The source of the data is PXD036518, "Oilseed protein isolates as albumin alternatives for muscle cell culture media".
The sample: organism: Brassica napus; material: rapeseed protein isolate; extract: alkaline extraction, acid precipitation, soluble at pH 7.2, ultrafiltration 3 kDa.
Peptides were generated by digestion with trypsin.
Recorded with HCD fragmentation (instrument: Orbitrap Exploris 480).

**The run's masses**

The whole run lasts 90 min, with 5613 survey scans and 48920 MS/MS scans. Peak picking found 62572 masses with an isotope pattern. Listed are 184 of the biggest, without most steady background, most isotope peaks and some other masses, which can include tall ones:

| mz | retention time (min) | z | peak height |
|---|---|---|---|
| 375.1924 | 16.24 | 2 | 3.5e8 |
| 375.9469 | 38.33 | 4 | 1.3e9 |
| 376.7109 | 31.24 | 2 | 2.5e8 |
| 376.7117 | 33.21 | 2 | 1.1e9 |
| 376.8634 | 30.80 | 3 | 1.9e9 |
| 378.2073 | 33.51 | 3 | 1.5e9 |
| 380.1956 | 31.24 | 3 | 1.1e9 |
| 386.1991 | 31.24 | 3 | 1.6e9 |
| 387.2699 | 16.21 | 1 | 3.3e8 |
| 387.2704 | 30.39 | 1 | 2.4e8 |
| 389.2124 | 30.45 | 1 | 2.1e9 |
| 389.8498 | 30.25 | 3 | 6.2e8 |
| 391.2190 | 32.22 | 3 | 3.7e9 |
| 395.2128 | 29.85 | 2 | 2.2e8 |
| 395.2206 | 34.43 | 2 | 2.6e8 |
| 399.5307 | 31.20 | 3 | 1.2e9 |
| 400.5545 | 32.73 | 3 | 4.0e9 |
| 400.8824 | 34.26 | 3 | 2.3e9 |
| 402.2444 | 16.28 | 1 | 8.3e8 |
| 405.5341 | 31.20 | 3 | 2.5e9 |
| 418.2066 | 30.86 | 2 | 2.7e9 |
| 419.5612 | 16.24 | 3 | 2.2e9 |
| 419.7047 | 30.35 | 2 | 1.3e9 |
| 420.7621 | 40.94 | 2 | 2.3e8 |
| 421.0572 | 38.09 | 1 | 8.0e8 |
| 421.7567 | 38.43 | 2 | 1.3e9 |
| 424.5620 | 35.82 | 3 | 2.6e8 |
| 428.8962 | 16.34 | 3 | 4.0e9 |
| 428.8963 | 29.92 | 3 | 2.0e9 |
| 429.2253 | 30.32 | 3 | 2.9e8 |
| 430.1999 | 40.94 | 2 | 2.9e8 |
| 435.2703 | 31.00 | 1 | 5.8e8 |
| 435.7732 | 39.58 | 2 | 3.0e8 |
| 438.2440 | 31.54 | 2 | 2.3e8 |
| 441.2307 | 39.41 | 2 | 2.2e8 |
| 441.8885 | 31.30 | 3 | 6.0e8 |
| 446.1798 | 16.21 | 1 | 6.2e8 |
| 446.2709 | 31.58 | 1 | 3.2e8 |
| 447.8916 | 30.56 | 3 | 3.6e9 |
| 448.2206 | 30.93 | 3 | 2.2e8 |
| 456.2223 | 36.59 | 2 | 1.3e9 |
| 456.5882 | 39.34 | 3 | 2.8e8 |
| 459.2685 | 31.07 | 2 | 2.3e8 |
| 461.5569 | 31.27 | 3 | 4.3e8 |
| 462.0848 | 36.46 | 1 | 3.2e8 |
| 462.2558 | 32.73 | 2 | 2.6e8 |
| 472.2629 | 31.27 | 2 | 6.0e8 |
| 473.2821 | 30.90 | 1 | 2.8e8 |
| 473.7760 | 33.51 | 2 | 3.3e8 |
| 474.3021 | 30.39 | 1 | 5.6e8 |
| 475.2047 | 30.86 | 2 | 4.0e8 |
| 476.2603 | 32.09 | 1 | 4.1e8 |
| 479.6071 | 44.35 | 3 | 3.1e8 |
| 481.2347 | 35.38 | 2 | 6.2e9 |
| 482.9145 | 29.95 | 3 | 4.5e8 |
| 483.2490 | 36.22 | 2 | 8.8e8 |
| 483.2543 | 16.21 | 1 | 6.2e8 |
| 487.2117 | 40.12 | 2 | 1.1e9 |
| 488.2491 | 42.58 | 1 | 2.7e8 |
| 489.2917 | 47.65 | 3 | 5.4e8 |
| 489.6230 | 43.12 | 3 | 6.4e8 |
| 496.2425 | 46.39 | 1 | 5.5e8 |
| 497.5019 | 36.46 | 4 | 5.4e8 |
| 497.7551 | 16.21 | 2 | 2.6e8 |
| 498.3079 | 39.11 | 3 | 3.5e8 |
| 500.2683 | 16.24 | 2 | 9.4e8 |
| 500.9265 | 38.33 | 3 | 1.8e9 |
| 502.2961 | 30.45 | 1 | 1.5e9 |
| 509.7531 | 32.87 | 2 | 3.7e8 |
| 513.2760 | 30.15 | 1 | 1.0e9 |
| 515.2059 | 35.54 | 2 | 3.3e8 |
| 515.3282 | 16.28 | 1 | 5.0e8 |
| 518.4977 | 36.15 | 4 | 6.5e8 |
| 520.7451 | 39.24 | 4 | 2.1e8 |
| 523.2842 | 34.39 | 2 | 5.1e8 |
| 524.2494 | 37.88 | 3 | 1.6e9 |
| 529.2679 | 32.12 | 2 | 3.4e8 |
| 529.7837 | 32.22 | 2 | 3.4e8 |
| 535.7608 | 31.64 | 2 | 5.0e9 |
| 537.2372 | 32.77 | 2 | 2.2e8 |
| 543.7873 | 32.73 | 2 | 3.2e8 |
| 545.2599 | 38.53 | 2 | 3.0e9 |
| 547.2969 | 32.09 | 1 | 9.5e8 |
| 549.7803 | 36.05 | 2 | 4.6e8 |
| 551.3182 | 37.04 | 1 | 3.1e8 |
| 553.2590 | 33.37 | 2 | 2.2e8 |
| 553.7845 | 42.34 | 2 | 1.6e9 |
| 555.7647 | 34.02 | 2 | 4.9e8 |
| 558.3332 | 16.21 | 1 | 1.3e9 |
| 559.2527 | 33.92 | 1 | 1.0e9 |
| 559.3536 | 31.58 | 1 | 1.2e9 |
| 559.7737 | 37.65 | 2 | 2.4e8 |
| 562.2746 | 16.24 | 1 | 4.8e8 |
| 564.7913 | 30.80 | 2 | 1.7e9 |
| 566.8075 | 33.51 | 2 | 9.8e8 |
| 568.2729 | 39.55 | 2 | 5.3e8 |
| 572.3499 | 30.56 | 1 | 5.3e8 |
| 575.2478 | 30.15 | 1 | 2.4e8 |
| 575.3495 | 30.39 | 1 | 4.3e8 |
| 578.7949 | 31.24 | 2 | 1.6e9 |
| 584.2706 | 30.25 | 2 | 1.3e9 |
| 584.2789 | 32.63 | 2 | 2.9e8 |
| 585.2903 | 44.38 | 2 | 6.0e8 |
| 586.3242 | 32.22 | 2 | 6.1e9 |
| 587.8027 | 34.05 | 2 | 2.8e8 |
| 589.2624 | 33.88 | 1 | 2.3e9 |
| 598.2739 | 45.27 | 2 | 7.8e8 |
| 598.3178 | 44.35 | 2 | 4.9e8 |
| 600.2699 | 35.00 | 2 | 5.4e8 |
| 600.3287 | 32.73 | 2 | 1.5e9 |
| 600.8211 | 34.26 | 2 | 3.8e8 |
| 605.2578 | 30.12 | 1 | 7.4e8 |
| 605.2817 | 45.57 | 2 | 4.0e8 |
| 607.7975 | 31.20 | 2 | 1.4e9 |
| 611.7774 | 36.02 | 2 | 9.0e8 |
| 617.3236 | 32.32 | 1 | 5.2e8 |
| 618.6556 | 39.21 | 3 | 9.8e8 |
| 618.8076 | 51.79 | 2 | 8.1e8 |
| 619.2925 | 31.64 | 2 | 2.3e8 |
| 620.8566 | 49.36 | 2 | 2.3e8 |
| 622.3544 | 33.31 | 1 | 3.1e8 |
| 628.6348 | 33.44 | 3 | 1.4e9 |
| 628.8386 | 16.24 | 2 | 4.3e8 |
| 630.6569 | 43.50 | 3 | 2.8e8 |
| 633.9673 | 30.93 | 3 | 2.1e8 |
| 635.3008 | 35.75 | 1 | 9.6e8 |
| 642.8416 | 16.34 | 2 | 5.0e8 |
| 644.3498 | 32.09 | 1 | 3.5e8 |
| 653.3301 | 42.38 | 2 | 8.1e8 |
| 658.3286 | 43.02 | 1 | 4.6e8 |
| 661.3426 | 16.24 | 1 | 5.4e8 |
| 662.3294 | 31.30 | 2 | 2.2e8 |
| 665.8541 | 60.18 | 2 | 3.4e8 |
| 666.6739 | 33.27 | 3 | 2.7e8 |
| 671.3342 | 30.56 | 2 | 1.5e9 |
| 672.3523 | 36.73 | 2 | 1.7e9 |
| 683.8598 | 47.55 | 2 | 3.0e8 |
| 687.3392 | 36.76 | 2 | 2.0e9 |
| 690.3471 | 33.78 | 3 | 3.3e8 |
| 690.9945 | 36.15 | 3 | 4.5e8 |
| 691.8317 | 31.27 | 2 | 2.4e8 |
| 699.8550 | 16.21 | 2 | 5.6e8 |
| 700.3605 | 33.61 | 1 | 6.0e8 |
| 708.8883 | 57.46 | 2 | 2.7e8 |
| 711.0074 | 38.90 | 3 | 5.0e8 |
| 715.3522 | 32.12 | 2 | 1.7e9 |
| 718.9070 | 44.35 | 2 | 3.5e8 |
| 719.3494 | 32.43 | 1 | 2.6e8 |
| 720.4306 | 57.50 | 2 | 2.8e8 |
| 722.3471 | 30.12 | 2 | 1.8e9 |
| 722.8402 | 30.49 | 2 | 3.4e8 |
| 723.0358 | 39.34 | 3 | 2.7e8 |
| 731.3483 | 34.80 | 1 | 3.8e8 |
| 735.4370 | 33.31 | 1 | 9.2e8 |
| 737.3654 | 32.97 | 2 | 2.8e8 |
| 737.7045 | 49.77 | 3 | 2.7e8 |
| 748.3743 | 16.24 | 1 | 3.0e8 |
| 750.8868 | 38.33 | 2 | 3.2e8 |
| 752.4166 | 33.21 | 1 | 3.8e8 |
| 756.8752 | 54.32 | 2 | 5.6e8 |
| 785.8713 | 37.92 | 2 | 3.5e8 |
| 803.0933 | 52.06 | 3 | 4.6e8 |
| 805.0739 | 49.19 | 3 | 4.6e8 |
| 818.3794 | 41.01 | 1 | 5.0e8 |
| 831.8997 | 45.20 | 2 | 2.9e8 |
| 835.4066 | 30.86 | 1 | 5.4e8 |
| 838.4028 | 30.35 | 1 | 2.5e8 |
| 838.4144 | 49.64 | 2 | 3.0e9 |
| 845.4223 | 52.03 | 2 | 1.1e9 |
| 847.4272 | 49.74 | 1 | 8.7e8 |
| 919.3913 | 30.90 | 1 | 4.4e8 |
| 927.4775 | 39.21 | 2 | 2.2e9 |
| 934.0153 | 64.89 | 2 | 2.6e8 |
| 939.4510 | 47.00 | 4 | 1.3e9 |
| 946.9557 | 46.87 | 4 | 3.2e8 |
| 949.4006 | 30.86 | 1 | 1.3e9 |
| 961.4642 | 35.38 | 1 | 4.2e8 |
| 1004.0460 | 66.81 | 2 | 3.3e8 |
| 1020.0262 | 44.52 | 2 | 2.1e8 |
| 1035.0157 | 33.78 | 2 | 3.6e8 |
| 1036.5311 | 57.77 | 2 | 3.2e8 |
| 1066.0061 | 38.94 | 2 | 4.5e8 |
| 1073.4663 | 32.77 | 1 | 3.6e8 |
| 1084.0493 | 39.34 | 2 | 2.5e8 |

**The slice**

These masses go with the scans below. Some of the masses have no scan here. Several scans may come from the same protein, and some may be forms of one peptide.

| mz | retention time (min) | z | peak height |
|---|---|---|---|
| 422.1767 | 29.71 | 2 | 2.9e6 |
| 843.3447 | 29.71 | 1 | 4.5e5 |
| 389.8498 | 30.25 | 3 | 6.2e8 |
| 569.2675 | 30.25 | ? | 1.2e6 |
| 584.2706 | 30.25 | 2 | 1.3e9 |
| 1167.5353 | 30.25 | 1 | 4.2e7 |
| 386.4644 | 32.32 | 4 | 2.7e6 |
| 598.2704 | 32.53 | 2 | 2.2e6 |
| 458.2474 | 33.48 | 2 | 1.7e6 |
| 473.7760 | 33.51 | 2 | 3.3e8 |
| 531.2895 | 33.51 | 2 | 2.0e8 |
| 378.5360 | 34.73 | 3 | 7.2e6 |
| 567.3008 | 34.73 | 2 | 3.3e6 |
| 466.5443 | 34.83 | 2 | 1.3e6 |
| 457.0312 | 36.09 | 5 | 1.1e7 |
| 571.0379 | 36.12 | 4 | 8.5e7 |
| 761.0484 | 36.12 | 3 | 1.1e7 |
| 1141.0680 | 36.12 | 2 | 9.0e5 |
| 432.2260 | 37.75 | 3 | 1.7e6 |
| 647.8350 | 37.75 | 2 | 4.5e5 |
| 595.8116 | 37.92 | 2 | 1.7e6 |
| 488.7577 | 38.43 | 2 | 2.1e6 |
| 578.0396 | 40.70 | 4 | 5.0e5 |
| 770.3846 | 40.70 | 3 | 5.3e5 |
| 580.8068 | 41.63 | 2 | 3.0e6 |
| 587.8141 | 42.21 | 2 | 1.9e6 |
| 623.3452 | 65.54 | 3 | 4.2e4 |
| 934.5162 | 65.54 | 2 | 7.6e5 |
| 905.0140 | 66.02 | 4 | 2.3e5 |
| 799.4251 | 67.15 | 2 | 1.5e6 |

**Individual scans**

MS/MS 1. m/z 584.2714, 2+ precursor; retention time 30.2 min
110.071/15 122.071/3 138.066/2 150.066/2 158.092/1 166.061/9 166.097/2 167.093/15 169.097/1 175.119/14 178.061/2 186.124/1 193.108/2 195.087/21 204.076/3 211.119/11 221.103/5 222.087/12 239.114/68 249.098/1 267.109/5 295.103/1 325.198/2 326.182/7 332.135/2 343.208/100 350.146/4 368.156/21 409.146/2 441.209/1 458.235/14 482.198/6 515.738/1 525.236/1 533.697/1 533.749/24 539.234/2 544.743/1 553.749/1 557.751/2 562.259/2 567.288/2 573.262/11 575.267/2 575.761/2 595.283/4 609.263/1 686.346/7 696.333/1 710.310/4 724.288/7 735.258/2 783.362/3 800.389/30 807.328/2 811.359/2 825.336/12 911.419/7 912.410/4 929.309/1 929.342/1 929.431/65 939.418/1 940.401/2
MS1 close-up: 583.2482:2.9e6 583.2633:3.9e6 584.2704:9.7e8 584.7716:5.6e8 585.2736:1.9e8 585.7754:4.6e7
Fragment matches:
ion	m/z
y1	175.119
y3	343.208
y4	458.235
y5	573.262
y6	686.346
y7	800.389
y8	929.431
y9^2+	533.749
b2	239.114
b3	368.156
b4	482.198
b5	595.283
b6	710.310
b7	825.336
y1-NH3	158.092
y3-H2O	325.198
y3-NH3	326.182
y4-NH3	441.209
y7-NH3	783.362
y8-H2O	911.419
y8-NH3	912.410
y9-NH3^2+	525.236
b2-H2O	221.103
b3-H2O	350.146
b7-H2O	807.328
a2	211.119
a5	567.288
precursor-H2O^2+	575.267
precursor-NH3^2+	575.761
internal-PA	169.097
internal-HE-H2O	249.098
internal-HE	267.109
Imm-H	110.071
Interpretation: THENIDDPAR [99%]
Source protein: Cruciferin CRU1 (CRU1, P33525)

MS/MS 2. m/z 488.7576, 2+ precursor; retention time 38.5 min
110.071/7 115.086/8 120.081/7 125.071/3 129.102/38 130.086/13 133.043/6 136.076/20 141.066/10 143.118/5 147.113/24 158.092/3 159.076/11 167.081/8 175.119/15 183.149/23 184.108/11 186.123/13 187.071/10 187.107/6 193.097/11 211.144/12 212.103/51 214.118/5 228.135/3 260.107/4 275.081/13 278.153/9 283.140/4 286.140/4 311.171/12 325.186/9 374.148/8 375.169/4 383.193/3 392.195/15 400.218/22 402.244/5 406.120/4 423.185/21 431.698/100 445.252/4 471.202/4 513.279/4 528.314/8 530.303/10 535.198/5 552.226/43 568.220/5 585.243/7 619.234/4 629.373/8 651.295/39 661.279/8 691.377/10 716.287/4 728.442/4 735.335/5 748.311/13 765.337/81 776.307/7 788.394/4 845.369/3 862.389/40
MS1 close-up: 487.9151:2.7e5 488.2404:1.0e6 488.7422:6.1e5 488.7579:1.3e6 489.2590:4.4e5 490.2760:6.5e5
Fragment matches:
ion	m/z
y4	400.218
y5	528.314
y6	691.377
b2	187.071
b3	286.140
b7	788.394
y4-NH3	383.193
a2	159.076
Imm-Y	136.076
Interpretation: ADVYKPNLG [85%]
Source protein: Cruciferin CRU1 (CRU1, P33525)

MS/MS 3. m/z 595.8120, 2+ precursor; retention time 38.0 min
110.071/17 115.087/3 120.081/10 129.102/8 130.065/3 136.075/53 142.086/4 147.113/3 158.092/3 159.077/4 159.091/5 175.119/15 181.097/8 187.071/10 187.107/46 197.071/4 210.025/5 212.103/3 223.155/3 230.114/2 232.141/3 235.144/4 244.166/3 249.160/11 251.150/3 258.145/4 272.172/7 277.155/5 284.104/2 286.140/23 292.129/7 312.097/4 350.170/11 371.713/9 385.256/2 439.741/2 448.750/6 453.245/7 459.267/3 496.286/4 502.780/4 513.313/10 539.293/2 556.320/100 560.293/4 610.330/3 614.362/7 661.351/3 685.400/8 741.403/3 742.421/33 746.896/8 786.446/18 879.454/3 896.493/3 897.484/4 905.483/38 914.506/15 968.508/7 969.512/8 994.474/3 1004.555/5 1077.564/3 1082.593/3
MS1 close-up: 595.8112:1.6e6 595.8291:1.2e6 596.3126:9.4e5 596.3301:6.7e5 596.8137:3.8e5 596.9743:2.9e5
Compared with scan 2, this peptide measures about 214.11 Da heavier. The peaks in common include that scan's b2 and b3. Moved by the same mass: that scan's y5 to 742.421 (y6 here), y6 to 905.483 (y7 here).
Fragment matches:
ion	m/z
y1	175.119
y2	232.141
y4	459.267
y5	556.320
y6	742.421
y6^2+	371.713
y7	905.483
y7^2+	453.245
y8	1004.555
y8^2+	502.780
y9^2+	560.293
b2	187.071
b3	286.140
y1-NH3	158.092
y5-NH3	539.293
a2	159.077
a3	258.145
internal-PN	212.103
internal-YK(+58.01)	350.170
Imm-Y	136.075
Interpretation: ADVYK(+58.01)PNLGR [75%]
Source protein: Cruciferin CRU1 (CRU1, P33525), if the peptide is right

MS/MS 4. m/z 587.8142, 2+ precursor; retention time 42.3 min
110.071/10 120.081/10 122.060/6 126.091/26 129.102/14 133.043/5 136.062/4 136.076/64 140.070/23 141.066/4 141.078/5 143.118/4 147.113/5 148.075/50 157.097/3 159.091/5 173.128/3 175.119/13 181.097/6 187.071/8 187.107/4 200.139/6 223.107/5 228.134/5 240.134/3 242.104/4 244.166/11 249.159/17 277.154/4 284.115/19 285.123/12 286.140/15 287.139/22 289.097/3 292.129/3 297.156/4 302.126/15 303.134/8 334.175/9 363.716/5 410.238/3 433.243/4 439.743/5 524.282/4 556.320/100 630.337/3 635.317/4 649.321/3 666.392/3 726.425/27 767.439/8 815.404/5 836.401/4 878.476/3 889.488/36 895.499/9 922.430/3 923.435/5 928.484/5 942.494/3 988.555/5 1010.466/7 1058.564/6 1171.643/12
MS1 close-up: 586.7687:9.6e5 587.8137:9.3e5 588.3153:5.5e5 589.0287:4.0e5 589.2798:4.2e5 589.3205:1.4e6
Compared with scan 2, the neutral mass is about 198.11 Da heavier. Recurring here: scan 2's b2 and b3. Moved by the same mass: scan 2's y5 to 726.425 (y6 here), y6 to 889.488 (y7 here).
Fragment matches:
ion	m/z
y1	175.119
y5	556.320
y6	726.425
y6^2+	363.716
y7	889.488
y8	988.555
b2	187.071
b3	286.140
internal-VYK(+42.01)	433.243
Imm-K(ac)-NH3	126.091
Imm-Y	136.076
Imm-K(ac)	143.118
Interpretation: ADVYK(+42.01)PNLGR [90%]
Source protein: Cruciferin CRU1 (CRU1, P33525)

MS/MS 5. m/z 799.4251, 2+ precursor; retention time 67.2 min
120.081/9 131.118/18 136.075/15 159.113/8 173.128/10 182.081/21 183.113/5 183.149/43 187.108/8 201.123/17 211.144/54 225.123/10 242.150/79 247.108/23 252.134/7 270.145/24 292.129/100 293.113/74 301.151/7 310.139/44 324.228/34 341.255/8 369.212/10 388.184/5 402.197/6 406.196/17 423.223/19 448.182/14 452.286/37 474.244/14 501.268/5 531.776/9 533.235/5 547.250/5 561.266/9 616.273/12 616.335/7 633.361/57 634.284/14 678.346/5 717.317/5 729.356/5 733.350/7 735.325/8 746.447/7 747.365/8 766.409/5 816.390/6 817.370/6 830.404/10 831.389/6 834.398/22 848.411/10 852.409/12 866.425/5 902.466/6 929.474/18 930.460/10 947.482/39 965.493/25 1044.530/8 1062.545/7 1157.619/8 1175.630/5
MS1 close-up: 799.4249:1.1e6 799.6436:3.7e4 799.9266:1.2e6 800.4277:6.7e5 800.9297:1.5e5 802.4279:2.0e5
Fragment matches:
ion	m/z
y1	182.081
y2	310.139
y3	423.223
y5	633.361
y6	746.447
b2	201.123
b5	501.268
b8	852.409
b9	965.493
b10	1062.545
b11	1175.630
y2-H2O	292.129
y2-NH3	293.113
y3-NH3	406.196
y5-NH3	616.335
b2-H2O	183.113
b3-H2O	270.145
b4-H2O	369.212
b7-H2O	733.350
b8-H2O	834.398
b9-H2O	947.482
b10-H2O	1044.530
b11-H2O	1157.619
a2	173.128
internal-SV-CO	159.113
internal-LP-CO	183.149
internal-SV	187.108
internal-LP	211.144
internal-LQ	242.150
internal-SVN	301.151
internal-LPI	324.228
internal-SVNS	388.184
internal-TSVN	402.197
internal-PILQ	452.286
Imm-Y	136.075
Interpretation: VTSVNSYTLPILQY [99%]
Source protein: Cruciferin CRU1 (CRU1, P33525)

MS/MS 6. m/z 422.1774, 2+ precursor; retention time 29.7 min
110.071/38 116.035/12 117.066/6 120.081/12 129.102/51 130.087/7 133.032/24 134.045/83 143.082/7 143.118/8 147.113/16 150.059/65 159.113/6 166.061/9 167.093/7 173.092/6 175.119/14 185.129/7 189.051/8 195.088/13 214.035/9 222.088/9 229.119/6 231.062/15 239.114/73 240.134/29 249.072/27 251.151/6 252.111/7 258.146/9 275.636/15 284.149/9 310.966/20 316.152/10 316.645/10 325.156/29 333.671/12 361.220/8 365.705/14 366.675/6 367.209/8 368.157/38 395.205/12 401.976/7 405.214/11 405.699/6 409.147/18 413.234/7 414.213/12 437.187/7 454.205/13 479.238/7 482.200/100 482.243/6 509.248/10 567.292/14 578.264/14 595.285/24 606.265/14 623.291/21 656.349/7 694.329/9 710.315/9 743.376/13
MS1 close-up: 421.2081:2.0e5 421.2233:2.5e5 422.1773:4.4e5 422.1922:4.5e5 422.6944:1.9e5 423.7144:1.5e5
Compared with scan 1, this peptide measures about 324.19 Da lighter. The peaks in common include scan 1's b2, b3, b4, b5 and b6. Shifted by that mass: that scan's y4 to 134.045 (y1 here), y5 to 249.072 (y2 here).
Fragment matches:
ion	m/z
y1	134.045
y2	249.072
b2	239.114
b3	368.157
b4	482.200
b5	595.285
b6	710.315
y1-H2O	116.035
y2-H2O	231.062
b5-NH3	578.264
a4	454.205
a5	567.292
Imm-H	110.071
Interpretation: THENIDD [95%]
Source protein: Cruciferin CRU1 (CRU1, P33525)

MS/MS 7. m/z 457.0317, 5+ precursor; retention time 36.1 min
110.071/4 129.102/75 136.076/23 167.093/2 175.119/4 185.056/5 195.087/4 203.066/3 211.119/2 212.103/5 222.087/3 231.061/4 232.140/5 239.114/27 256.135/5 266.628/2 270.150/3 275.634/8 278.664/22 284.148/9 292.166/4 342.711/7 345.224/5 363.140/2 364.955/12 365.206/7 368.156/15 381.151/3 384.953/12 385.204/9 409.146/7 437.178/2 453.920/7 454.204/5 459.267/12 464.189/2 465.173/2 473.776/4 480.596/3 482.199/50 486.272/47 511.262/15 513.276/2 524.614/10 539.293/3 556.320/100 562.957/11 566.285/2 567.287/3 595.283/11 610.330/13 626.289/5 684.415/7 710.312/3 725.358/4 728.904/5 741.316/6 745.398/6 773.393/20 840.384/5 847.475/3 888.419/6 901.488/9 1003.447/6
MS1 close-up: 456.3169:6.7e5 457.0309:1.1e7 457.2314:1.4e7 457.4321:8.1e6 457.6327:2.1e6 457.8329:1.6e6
Against scan 1, this peptide measures about 1113.59 Da heavier. The peaks in common include scan 1's b2, b3, b4, b5, b6 and y1.
Fragment matches:
ion	m/z
y1	175.119
y2	232.140
y3	345.224
y4	459.267
y5	556.320
y5^2+	278.664
y6	684.415
y6^2+	342.711
y7	847.475
y8^2+	473.776
y12^3+	453.920
y13^2+	728.904
y13^3+	486.272
y14^3+	524.614
y15^3+	562.957
b2	239.114
b3	368.156
b4	482.199
b5	595.283
b6	710.312
y5-NH3	539.293
y5-NH3^2+	270.150
b4-H2O	464.189
b4-NH3	465.173
a2	211.119
a4	454.204
a5	567.287
internal-DD-CO	203.066
internal-PN	212.103
internal-DD	231.061
internal-YK	292.166
internal-HEN-H2O	363.140
internal-HEN	381.151
internal-PARAD	511.262
internal-PARADV	610.330
Imm-H	110.071
Imm-Y	136.076
Interpretation: THENIDDPARADVYKPNLGR [99%]
Source protein: Cruciferin CRU1 (CRU1, P33525)

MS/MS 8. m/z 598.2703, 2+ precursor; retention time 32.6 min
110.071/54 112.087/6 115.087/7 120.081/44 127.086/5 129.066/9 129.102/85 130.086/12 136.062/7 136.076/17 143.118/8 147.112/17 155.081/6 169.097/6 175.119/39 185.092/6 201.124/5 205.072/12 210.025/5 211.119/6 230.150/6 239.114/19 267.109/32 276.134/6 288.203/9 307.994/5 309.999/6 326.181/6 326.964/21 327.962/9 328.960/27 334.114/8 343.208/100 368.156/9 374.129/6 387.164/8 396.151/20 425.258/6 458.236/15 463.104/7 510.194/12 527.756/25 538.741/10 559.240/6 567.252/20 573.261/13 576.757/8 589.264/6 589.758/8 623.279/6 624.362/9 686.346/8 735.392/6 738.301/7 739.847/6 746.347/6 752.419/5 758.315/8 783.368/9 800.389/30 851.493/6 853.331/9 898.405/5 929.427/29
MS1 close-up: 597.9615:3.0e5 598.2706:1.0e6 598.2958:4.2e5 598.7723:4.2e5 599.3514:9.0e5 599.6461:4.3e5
Compared with scan 1, the neutral mass is about 28.00 Da heavier. Shared peaks include that scan's y1, y3, y4, y5, y6, y7 and y8. Moved by the same mass: scan 1's b2 to 267.109, b3 to 396.151, b4 to 510.194, b5 to 623.279, b6 to 738.301.
Fragment matches:
ion	m/z
y1	175.119
y3	343.208
y4	458.236
y5	573.261
y6	686.346
y7	800.389
y8	929.427
b2	267.109
b3	396.151
b4	510.194
b5	623.279
b6	738.301
b7	853.331
y3-NH3	326.181
y7-NH3	783.368
a2	239.114
a3	368.156
precursor-H2O^2+	589.264
precursor-NH3^2+	589.758
internal-PA	169.097
Imm-H	110.071
Imm-R-NH3	112.087
Interpretation: (+27.99)-THENIDDPAR [85%]; T(+27.99)HENIDDPAR [5%]
The doubt is over which residue is modified.
Source protein: Cruciferin CRU1 (CRU1, P33525)

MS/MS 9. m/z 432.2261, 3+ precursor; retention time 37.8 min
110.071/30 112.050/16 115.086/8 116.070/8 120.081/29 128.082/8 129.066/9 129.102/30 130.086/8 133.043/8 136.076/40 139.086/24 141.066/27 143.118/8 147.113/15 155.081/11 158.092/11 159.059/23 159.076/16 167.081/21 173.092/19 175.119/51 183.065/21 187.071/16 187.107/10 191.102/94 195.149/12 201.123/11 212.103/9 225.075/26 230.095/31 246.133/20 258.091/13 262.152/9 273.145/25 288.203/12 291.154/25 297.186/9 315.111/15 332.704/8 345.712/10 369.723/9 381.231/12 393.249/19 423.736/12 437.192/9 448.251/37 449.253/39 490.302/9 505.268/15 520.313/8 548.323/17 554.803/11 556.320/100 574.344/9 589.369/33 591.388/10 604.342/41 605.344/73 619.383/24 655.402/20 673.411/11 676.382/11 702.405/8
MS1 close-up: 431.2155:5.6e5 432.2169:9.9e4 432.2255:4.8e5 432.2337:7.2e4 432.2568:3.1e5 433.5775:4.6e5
Relative to scan 4, the neutral mass is about 120.04 Da heavier. The peaks in common include scan 4's b2, y1 and y5. Moved by the same mass, divided by the ion's charge: scan 4's y6^2+ to 423.736.
Fragment matches:
ion	m/z
y1	175.119
y5	556.320
y6^2+	423.736
y7^2+	505.268
y8^2+	554.803
b2	187.071
y1-NH3	158.092
a2	159.076
Imm-Y	136.076
Interpretation: ADVYK(+162.05)PNLGR [85%]
Source protein: Cruciferin CRU1 (CRU1, P33525)

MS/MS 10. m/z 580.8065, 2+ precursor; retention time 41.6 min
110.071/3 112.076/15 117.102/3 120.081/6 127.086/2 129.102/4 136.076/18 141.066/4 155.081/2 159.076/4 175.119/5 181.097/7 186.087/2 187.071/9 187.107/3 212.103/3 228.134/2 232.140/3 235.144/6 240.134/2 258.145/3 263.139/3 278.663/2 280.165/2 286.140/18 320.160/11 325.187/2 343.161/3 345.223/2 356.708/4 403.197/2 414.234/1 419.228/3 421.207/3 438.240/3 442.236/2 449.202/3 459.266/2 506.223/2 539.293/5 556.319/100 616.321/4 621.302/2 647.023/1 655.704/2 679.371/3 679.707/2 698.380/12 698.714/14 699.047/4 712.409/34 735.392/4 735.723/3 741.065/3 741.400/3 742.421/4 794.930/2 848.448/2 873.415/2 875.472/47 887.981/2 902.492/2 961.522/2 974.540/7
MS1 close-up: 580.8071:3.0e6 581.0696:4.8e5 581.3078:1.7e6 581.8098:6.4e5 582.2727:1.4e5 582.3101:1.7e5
Relative to scan 4, the neutral mass is about 14.02 Da lighter. Recurring here: scan 4's b2, b3, y1 and y5. Shifted by that mass, divided by the ion's charge: that scan's y6 to 712.409, y6^2+ to 356.708, y7 to 875.472, y8 to 974.540.
Fragment matches:
ion	m/z
y1	175.119
y2	232.140
y3	345.223
y4	459.266
y5	556.319
y5^2+	278.663
y6	712.409
y6^2+	356.708
y7	875.472
y7^2+	438.240
y8	974.540
b2	187.071
b3	286.140
b4	449.202
y4-NH3	442.236
y5-NH3	539.293
b6-NH3^2+	343.161
a2	159.076
a3	258.145
a4	421.207
internal-PN	212.103
internal-NL	228.134
internal-VY-CO	235.144
internal-VY	263.139
internal-YK(+27.99)	320.160
internal-PNL	325.187
internal-VYK(+27.99)	419.228
Imm-Y	136.076
Interpretation: ADVYK(+27.99)PNLGR [90%]
Source protein: Cruciferin CRU1 (CRU1, P33525)

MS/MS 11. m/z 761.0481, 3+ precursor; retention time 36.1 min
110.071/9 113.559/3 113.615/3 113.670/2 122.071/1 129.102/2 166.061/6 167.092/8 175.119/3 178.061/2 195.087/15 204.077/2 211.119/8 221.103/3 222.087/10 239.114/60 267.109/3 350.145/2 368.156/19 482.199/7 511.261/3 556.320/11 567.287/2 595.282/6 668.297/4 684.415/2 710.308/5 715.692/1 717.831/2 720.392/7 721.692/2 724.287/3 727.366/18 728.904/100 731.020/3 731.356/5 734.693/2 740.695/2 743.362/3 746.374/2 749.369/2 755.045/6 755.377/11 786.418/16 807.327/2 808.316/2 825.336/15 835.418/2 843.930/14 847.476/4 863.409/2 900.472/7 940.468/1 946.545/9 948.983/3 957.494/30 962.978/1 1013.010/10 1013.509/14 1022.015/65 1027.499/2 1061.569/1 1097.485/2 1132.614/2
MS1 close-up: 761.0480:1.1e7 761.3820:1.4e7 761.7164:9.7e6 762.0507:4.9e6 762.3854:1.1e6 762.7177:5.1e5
The same neutral mass as scan 7, in a different charge state and at about the same time. Recurring here: that scan's b4, b5, b6, y1, y5, y6, y7 and y13^2+.
Fragment matches:
ion	m/z
y1	175.119
y5	556.320
y6	684.415
y7	847.476
y8	946.545
y9	1061.569
y10	1132.614
y13^2+	728.904
y14^2+	786.418
y15^2+	843.930
y16^2+	900.472
y17^2+	957.494
y18^2+	1022.015
y19^3+	727.366
b2	239.114
b3	368.156
b4	482.199
b5	595.282
b6	710.308
b7	825.336
b12^2+	668.297
b13^2+	717.831
b15^2+	863.409
y13-NH3^2+	720.392
y15-NH3^2+	835.418
y17-NH3^2+	948.983
y18-H2O^2+	1013.010
y18-NH3^2+	1013.509
b2-H2O	221.103
b3-H2O	350.145
b7-H2O	807.327
b7-NH3	808.316
a2	211.119
a5	567.287
precursor-H2O^3+	755.045
precursor-NH3^3+	755.377
internal-HE	267.109
internal-PARAD	511.261
Imm-H	110.071
Interpretation: THENIDDPARADVYKPNLGR [99%]
Source protein: Cruciferin CRU1 (CRU1, P33525)

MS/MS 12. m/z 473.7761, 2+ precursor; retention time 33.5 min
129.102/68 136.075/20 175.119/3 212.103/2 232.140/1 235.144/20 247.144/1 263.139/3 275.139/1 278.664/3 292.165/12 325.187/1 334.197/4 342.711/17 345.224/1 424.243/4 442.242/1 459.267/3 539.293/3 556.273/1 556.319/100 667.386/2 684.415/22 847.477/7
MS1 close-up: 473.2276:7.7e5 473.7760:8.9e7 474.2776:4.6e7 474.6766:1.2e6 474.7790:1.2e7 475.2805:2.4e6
Against scan 7, the neutral mass is about 1334.58 Da lighter. The peaks in common include scan 7's y2, y3, y4, y5, y5^2+, y6, y6^2+ and y7.
Fragment matches:
ion	m/z
y1	175.119
y2	232.140
y3	345.224
y4	459.267
y5	556.319
y5^2+	278.664
y6	684.415
y6^2+	342.711
y7	847.477
y7^2+	424.243
b2	263.139
y4-NH3	442.242
y5-NH3	539.293
y6-NH3	667.386
y6-NH3^2+	334.197
a2	235.144
internal-PN	212.103
internal-YK	292.165
internal-PNL	325.187
Imm-Y	136.075
Interpretation: VYKPNLGR [99%]
Source protein: Cruciferin CRU1 (CRU1, P33525)

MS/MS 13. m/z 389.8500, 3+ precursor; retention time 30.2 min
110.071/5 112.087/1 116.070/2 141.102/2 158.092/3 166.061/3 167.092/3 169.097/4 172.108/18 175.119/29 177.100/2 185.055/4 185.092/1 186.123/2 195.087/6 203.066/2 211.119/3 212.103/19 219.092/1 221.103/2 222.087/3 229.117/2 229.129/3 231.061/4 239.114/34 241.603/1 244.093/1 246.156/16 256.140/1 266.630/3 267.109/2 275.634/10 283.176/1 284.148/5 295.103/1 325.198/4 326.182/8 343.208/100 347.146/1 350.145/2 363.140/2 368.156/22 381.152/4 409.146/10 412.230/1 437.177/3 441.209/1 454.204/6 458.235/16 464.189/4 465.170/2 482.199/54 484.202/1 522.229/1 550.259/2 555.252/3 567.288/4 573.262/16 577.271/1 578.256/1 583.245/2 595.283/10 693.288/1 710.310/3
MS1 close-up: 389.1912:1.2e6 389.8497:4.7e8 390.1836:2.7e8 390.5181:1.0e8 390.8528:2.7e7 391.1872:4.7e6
Same neutral mass as scan 1, in a different charge state and at about the same time. Shared peaks include scan 1's b3, b4, b5, b6, y1, y3, y4 and y5.
Fragment matches:
ion	m/z
y1	175.119
y2	246.156
y3	343.208
y3^2+	172.108
y4	458.235
y5	573.262
b2	239.114
b3	368.156
b4	482.199
b4^2+	241.603
b5	595.283
b6	710.310
y1-NH3	158.092
y2-NH3	229.129
y3-H2O	325.198
y3-NH3	326.182
y4-NH3	441.209
y5-H2O	555.252
b2-H2O	221.103
b3-H2O	350.145
b4-H2O	464.189
b4-NH3	465.170
b5-H2O	577.271
b5-NH3	578.256
b6-NH3	693.288
b6-NH3^2+	347.146
a2	211.119
a4	454.204
a5	567.288
internal-PA-CO	141.102
internal-PA	169.097
internal-DD-CO	203.066
internal-ID	229.117
internal-DD	231.061
internal-EN	244.093
internal-HE	267.109
internal-HEN-H2O	363.140
internal-HEN	381.152
Imm-H	110.071
Imm-R-NH3	112.087
Interpretation: THENIDDPAR [99%]
Source protein: Cruciferin CRU1 (CRU1, P33525)

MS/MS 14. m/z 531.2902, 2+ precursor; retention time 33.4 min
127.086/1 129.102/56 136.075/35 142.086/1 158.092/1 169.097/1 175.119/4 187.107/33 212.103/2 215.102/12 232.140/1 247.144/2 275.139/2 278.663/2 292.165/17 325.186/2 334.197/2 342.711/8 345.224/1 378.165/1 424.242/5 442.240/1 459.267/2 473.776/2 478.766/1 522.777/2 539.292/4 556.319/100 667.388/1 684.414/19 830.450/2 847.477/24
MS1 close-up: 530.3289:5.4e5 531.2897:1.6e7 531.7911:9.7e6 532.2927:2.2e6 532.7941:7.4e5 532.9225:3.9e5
Against scan 12, this peptide measures about 115.03 Da heavier. The two peak together, so the shorter may have broken off the longer in the ion source. Shared peaks include that scan's y3, y4, y5, y5^2+, y6, y6^2+, y7 and y7^2+. Shifted by that mass: that scan's b2 to 378.165 (b3 here).
Fragment matches:
ion	m/z
y1	175.119
y2	232.140
y3	345.224
y4	459.267
y5	556.319
y5^2+	278.663
y6	684.414
y6^2+	342.711
y7	847.477
y7^2+	424.242
y8^2+	473.776
b2	215.102
b3	378.165
y1-NH3	158.092
y4-NH3	442.240
y5-NH3	539.292
y6-NH3	667.388
y6-NH3^2+	334.197
a2	187.107
precursor-NH3^2+	522.777
internal-PN	212.103
internal-YK	292.165
internal-PNL	325.186
Imm-Y	136.075
Interpretation: DVYKPNLGR [99%]
Source protein: Cruciferin CRU1 (CRU1, P33525)

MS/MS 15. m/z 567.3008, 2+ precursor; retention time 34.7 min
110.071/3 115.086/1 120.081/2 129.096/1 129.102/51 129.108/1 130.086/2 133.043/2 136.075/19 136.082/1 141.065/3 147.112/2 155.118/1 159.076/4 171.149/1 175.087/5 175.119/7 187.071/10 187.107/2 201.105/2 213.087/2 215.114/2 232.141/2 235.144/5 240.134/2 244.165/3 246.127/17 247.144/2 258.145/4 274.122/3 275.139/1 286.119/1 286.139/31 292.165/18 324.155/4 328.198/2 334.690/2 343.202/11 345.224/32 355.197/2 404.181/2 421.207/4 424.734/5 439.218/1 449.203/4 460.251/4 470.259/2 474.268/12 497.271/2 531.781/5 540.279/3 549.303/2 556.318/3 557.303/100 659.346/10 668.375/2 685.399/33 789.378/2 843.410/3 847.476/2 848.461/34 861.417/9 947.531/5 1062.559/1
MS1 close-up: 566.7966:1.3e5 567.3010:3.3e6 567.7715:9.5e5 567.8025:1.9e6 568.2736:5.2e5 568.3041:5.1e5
Relative to scan 10, this peptide measures about 27.01 Da lighter. Shared peaks include that scan's b2, b3, b4, y1, y2 and y3. Shifted by that mass, divided by the ion's charge: scan 10's y6 to 685.399, y6^2+ to 343.202, y7 to 848.461, y7^2+ to 424.734, y8 to 947.531.
Fragment matches:
ion	m/z
y1	175.119
y2	232.141
y3	345.224
y4	460.251
y5	557.303
y6	685.399
y6^2+	343.202
y7	848.461
y7^2+	424.734
y8	947.531
y8^2+	474.268
y9	1062.559
y9^2+	531.781
b2	187.071
b3	286.139
b4	449.203
b7	789.378
y2-NH3	215.114
y3-NH3	328.198
y5-NH3	540.279
y6-NH3	668.375
y6-NH3^2+	334.690
a2	159.076
a3	258.145
a4	421.207
internal-PN(+0.98)	213.087
internal-YK	292.165
Imm-Y	136.075
Interpretation: ADVYKPN(+0.98)LGR [99%]
Source protein: Cruciferin CRU1 (CRU1, P33525)

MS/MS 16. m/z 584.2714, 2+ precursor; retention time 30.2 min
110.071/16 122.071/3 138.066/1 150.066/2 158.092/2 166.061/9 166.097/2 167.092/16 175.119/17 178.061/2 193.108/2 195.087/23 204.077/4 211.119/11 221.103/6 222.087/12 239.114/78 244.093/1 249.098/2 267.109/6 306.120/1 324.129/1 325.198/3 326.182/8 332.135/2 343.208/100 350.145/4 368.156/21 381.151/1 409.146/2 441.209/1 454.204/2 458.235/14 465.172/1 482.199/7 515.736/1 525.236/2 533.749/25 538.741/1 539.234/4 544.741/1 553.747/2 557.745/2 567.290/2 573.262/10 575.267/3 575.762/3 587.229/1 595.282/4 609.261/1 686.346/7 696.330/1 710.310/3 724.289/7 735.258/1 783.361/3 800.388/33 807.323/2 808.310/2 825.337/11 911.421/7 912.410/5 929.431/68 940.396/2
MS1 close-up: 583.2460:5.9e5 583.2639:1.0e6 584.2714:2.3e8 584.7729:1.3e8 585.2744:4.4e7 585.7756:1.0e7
The same precursor as scan 1 and at about the same time. Shared peaks include scan 1's y1, y3, y4, y5, y6, y7, y8 and y9^2+.
Fragment matches:
ion	m/z
y1	175.119
y3	343.208
y4	458.235
y5	573.262
y6	686.346
y7	800.388
y8	929.431
y9^2+	533.749
b2	239.114
b3	368.156
b4	482.199
b5	595.282
b6	710.310
b7	825.337
y1-NH3	158.092
y3-H2O	325.198
y3-NH3	326.182
y4-NH3	441.209
y7-NH3	783.361
y8-H2O	911.421
y8-NH3	912.410
y9-NH3^2+	525.236
b2-H2O	221.103
b3-H2O	350.145
b4-NH3	465.172
b7-H2O	807.323
b7-NH3	808.310
a2	211.119
a4	454.204
a5	567.290
precursor-H2O^2+	575.267
precursor-NH3^2+	575.762
internal-EN	244.093
internal-HE-H2O	249.098
internal-HE	267.109
internal-HEN	381.151
Imm-H	110.071
Interpretation: THENIDDPAR [99%]
Source protein: Cruciferin CRU1 (CRU1, P33525)

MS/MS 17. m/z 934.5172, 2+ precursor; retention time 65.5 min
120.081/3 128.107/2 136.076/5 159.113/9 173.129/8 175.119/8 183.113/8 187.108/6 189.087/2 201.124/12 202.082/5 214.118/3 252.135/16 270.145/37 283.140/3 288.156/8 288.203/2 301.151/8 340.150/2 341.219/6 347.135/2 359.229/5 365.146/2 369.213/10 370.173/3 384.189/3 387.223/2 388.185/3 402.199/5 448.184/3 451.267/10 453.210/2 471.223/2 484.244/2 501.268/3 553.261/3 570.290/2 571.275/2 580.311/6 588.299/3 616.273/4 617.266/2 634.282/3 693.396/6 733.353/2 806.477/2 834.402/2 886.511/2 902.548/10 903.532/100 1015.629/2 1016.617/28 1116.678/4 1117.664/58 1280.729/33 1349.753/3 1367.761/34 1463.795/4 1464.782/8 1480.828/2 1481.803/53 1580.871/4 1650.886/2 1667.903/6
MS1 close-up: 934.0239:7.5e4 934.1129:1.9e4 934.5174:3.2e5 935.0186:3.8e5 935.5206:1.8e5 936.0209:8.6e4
Against scan 5, this peptide measures about 270.18 Da heavier. Shared peaks include scan 5's b2 and b5. Shifted by that mass: that scan's y2 to 580.311 (y4 here), y3 to 693.396 (y5 here), y5 to 903.532 (y7 here), y6 to 1016.617 (y8 here).
Fragment matches:
ion	m/z
y1	175.119
y2	288.203
y3	451.267
y4	580.311
y5	693.396
y6	806.477
y7	903.532
y8	1016.617
y9	1117.664
y10	1280.729
y11	1367.761
y12	1481.803
y13	1580.871
y14	1667.903
b2	201.124
b3	288.156
b4	387.223
b5	501.268
b6	588.299
y7-NH3	886.511
y11-H2O	1349.753
y12-H2O	1463.795
y12-NH3	1464.782
y14-NH3	1650.886
b2-H2O	183.113
b3-H2O	270.145
b4-H2O	369.213
b5-NH3	484.244
b6-H2O	570.290
b6-NH3	571.275
b7-H2O	733.353
b8-H2O	834.402
a2	173.129
a4	359.229
internal-SV-CO	159.113
internal-SV	187.108
internal-TS	189.087
internal-NS	202.082
internal-VN	214.118
internal-SVN-H2O	283.140
internal-SVN	301.151
internal-NSY-H2O	347.135
internal-NSY	365.146
internal-SVNS	388.185
internal-TSVN	402.199
Imm-Y	136.076
Interpretation: VTSVNSYTLPILQ(+0.98)YIR [99%]
Source protein: Cruciferin CRU1 (CRU1, P33525)

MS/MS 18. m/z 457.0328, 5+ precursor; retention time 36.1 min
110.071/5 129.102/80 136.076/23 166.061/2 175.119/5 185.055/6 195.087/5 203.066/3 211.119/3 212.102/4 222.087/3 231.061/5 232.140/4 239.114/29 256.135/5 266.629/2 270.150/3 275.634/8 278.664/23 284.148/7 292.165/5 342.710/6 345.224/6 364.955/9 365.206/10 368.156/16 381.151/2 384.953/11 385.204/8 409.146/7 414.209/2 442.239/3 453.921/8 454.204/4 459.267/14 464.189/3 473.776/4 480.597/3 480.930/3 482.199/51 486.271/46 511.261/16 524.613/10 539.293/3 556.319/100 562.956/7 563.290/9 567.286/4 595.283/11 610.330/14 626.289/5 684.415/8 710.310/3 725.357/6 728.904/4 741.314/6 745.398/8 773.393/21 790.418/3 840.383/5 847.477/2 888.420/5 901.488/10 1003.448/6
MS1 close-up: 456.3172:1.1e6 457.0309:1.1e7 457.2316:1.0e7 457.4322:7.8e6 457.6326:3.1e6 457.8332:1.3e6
Same neutral mass as scan 11, at another charge and at about the same time. Shared peaks include that scan's b4, b5, b6, y1, y5, y6, y7 and y13^2+.
Fragment matches:
ion	m/z
y1	175.119
y2	232.140
y3	345.224
y4	459.267
y5	556.319
y5^2+	278.664
y6	684.415
y6^2+	342.710
y7	847.477
y8^2+	473.776
y12^3+	453.921
y13^2+	728.904
y13^3+	486.271
y14^3+	524.613
y15^3+	562.956
b2	239.114
b3	368.156
b4	482.199
b5	595.283
b6	710.310
y4-NH3	442.239
y5-NH3	539.293
y5-NH3^2+	270.150
b4-H2O	464.189
a2	211.119
a4	454.204
a5	567.286
internal-DD-CO	203.066
internal-PN	212.102
internal-DD	231.061
internal-YK	292.165
internal-HEN	381.151
internal-ARAD	414.209
internal-PARAD	511.261
internal-PARADV	610.330
Imm-H	110.071
Imm-Y	136.076
y15^3+ isotope	563.290
Interpretation: THENIDDPARADVYKPNLGR [99%]
Source protein: Cruciferin CRU1 (CRU1, P33525)

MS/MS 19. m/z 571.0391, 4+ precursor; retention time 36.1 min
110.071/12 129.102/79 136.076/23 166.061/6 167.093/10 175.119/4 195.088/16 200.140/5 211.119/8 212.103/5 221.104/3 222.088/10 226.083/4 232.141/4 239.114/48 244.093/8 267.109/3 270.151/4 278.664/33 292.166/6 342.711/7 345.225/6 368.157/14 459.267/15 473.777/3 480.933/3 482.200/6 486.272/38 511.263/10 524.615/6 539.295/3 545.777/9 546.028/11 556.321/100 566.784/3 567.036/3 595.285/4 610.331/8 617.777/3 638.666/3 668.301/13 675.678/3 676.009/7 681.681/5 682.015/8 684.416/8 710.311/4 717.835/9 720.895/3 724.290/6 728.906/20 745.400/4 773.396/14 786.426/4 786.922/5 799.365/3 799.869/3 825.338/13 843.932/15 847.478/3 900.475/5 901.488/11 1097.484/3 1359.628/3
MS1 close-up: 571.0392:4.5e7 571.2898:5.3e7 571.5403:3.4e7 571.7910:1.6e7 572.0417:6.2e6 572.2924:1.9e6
The same neutral mass as scan 18, in a different charge state and at about the same time. Recurring here: that scan's y5^2+, y6, y6^2+, y7, y8^2+, y13^2+, y13^3+ and y14^3+.
Fragment matches:
ion	m/z
y1	175.119
y2	232.141
y3	345.225
y4	459.267
y5	556.321
y5^2+	278.664
y6	684.416
y6^2+	342.711
y7	847.478
y8^2+	473.777
y13^2+	728.906
y13^3+	486.272
y14^2+	786.426
y14^3+	524.615
y15^2+	843.932
y16^2+	900.475
y17^3+	638.666
y18^3+	681.681
y19^4+	545.777
b2	239.114
b3	368.157
b4	482.200
b5	595.285
b6	710.311
b7	825.338
b12^2+	668.301
b13^2+	717.835
b14^2+	799.365
y5-NH3	539.295
y5-NH3^2+	270.151
b2-H2O	221.104
a2	211.119
precursor-NH3^4+	566.784
internal-PN	212.103
internal-EN-H2O	226.083
internal-EN	244.093
internal-HE	267.109
internal-YK	292.166
internal-PARAD	511.263
internal-PARADV	610.331
Imm-H	110.071
Imm-Y	136.076
y19^4+ isotope	546.028
precursor-NH3^4+ isotope	567.036
y18^3+ isotope	682.015
y14^2+ isotope	786.922
b14^2+ isotope	799.869
Interpretation: THENIDDPARADVYKPNLGR [99%]
Source protein: Cruciferin CRU1 (CRU1, P33525)

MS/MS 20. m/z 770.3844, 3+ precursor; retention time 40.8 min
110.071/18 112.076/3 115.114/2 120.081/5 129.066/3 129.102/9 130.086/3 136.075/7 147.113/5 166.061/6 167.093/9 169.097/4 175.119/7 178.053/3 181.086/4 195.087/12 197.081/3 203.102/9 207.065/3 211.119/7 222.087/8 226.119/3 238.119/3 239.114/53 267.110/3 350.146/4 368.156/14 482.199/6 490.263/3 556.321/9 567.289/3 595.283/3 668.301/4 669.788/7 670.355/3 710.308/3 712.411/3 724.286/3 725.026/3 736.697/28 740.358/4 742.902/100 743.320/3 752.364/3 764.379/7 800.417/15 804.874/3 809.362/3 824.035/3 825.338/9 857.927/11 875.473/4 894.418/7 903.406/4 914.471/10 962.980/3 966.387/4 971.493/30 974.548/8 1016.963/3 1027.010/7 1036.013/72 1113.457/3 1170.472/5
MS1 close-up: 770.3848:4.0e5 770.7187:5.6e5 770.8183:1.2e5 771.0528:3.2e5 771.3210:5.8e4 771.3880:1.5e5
Compared with scan 18, the neutral mass is about 28.00 Da heavier. Recurring here: scan 18's b2, b3, b4, b5, b6, y1 and y5. Moved by the same mass, divided by the ion's charge: that scan's y6 to 712.411, y7 to 875.473, y13^2+ to 742.902.
Fragment matches:
ion	m/z
y1	175.119
y5	556.321
y6	712.411
y7	875.473
y8	974.548
y13^2+	742.902
y14^2+	800.417
y15^2+	857.927
y16^2+	914.471
y17^2+	971.493
y18^2+	1036.013
y19^3+	736.697
b2	239.114
b3	368.156
b4	482.199
b5	595.283
b6	710.308
b7	825.338
b12^2+	668.301
y17-NH3^2+	962.980
y18-H2O^2+	1027.010
b3-H2O	350.146
a2	211.119
a5	567.289
precursor-H2O^3+	764.379
internal-PA	169.097
internal-HE	267.110
Imm-H	110.071
Imm-Y	136.075
Interpretation: THENIDDPARADVYK(+27.99)PNLGR [85%]
Source protein: Cruciferin CRU1 (CRU1, P33525)

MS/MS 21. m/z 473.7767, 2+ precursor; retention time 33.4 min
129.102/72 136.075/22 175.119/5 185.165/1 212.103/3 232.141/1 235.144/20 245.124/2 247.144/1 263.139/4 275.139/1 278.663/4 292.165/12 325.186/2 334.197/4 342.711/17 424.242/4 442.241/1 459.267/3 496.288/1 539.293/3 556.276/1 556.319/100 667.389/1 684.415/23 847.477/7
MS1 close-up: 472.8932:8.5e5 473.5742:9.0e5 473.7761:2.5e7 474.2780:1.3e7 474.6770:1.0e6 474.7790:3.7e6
Same precursor as scan 12 and at about the same time. Recurring here: scan 12's y2, y4, y5, y5^2+, y6, y6^2+, y7 and y7^2+.
Fragment matches:
ion	m/z
y1	175.119
y2	232.141
y4	459.267
y5	556.319
y5^2+	278.663
y6	684.415
y6^2+	342.711
y7	847.477
y7^2+	424.242
b2	263.139
y4-NH3	442.241
y5-NH3	539.293
y6-NH3	667.389
y6-NH3^2+	334.197
a2	235.144
internal-PN	212.103
internal-YK	292.165
internal-PNL	325.186
Imm-Y	136.075
Interpretation: VYKPNLGR [99%]
Source protein: Cruciferin CRU1 (CRU1, P33525)

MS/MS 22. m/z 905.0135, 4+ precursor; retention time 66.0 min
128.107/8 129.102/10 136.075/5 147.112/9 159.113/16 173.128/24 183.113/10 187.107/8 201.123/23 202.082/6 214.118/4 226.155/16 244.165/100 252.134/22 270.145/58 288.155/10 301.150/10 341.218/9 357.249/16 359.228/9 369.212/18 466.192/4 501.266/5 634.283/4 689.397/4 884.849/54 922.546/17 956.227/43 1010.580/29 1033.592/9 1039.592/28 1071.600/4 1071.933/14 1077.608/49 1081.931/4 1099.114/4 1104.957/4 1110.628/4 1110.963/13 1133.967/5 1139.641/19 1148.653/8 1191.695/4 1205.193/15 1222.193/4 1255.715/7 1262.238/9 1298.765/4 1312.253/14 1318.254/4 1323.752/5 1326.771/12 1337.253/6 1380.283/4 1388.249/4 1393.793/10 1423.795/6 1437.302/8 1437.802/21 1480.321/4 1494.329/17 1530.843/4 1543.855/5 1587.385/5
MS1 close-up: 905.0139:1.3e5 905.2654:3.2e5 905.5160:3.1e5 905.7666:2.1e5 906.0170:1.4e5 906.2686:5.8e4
Relative to scan 17, the neutral mass is about 1749.01 Da heavier. The peaks in common include that scan's b2, b3 and b5.
Fragment matches:
ion	m/z
y1	147.112
y2	244.165
y3	357.249
y24^2+	1326.771
y24^3+	884.849
y25^3+	922.546
y26^3+	956.227
y27^3+	1010.580
y28^3+	1039.592
y29^3+	1077.608
y30^3+	1110.628
y31^3+	1139.641
b2	201.123
b3	288.155
b5	501.266
b27^2+	1480.321
y1-H2O	129.102
y2-H2O	226.155
y24-NH3^2+	1318.254
b2-H2O	183.113
b3-H2O	270.145
b4-H2O	369.212
a2	173.128
internal-SV-CO	159.113
internal-SV	187.107
internal-NS	202.082
internal-VN	214.118
internal-SVN	301.150
internal-NSYT	466.192
Imm-Y	136.075
y30^3+ isotope	1110.963
Interpretation: VTSVNSYTLPILQYIRLSATRGILQGNAMVLPK [90%]
Source protein: Cruciferin CRU1 (CRU1, P33525)

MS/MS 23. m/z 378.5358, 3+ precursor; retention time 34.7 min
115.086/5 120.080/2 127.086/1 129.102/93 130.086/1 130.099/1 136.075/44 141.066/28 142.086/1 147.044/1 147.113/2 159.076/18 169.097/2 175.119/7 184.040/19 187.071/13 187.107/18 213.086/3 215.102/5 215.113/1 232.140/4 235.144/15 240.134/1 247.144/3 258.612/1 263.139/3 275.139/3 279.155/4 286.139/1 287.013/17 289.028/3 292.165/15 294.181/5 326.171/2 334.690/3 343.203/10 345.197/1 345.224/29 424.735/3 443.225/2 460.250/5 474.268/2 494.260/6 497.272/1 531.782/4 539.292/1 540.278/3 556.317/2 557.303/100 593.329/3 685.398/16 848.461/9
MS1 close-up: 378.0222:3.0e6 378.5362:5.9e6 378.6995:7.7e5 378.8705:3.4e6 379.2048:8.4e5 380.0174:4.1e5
Same neutral mass as scan 15, in a different charge state and at about the same time. Recurring here: scan 15's y4, y5, y6, y6^2+, y7, y7^2+, y8^2+ and y9^2+.
Fragment matches:
ion	m/z
y1	175.119
y2	232.140
y3	345.224
y4	460.250
y5	557.303
y5^2+	279.155
y6	685.398
y6^2+	343.203
y7	848.461
y7^2+	424.735
y8^2+	474.268
y9^2+	531.782
b2	187.071
b3	286.139
y2-NH3	215.113
y4-NH3	443.225
y5-NH3	540.278
y6-NH3^2+	334.690
a2	159.076
internal-DV-CO	187.107
internal-PN(+0.98)	213.086
internal-DV	215.102
internal-VY-CO	235.144
internal-VY	263.139
internal-YK	292.165
internal-PN(+0.98)L	326.171
Imm-Y	136.075
Interpretation: ADVYKPN(+0.98)LGR [99%]
Source protein: Cruciferin CRU1 (CRU1, P33525)

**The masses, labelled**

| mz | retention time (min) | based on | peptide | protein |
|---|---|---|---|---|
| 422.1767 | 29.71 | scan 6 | THENIDD | CRU1 |
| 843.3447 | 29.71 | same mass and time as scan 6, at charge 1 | THENIDD | CRU1 |
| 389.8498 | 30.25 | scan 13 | THENIDDPAR | CRU1 |
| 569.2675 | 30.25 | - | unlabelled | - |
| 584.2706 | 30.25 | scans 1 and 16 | THENIDDPAR | CRU1 |
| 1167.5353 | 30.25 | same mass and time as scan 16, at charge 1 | THENIDDPAR | CRU1 |
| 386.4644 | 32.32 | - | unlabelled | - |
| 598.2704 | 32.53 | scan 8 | (+27.99)-THENIDDPAR (site uncertain) | CRU1 |
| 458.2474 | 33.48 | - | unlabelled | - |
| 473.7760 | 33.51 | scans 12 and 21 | VYKPNLGR | CRU1 |
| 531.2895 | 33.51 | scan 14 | DVYKPNLGR | CRU1 |
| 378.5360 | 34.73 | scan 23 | ADVYKPN(+0.98)LGR | CRU1 |
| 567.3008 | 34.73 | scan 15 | ADVYKPN(+0.98)LGR | CRU1 |
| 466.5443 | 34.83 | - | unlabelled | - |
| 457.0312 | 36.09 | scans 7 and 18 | THENIDDPARADVYKPNLGR | CRU1 |
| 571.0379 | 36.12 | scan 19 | THENIDDPARADVYKPNLGR | CRU1 |
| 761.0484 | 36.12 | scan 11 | THENIDDPARADVYKPNLGR | CRU1 |
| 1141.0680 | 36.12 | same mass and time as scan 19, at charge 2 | THENIDDPARADVYKPNLGR | CRU1 |
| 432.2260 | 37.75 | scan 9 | ADVYK(+162.05)PNLGR | CRU1 |
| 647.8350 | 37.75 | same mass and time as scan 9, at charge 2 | ADVYK(+162.05)PNLGR | CRU1 |
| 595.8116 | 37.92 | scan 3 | ADVYK(+58.01)PNLGR (uncertain) | CRU1, if the peptide is right |
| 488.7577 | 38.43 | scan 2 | ADVYKPNLG | CRU1 |
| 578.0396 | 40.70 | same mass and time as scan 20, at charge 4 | THENIDDPARADVYK(+27.99)PNLGR | CRU1 |
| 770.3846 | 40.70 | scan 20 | THENIDDPARADVYK(+27.99)PNLGR | CRU1 |
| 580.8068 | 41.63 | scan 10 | ADVYK(+27.99)PNLGR | CRU1 |
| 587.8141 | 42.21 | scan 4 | ADVYK(+42.01)PNLGR | CRU1 |
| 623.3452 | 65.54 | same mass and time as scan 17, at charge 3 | VTSVNSYTLPILQ(+0.98)YIR | CRU1 |
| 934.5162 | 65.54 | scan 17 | VTSVNSYTLPILQ(+0.98)YIR | CRU1 |
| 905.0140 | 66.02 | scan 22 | VTSVNSYTLPILQYIRLSATRGILQGNAMVLPK | CRU1 |
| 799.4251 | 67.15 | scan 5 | VTSVNSYTLPILQY | CRU1 |

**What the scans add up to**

- Scans 1, 2, 4, 5, 6, 7, 8, 9, 10, 11, 12, 13, 14, 15, 16, 17, 18, 19, 20, 21, 22 and 23: 10 peptides of Cruciferin CRU1 (CRU1, P33525). These scans cover residues 330-382 of its 509 residues. Scan 3 may belong here too.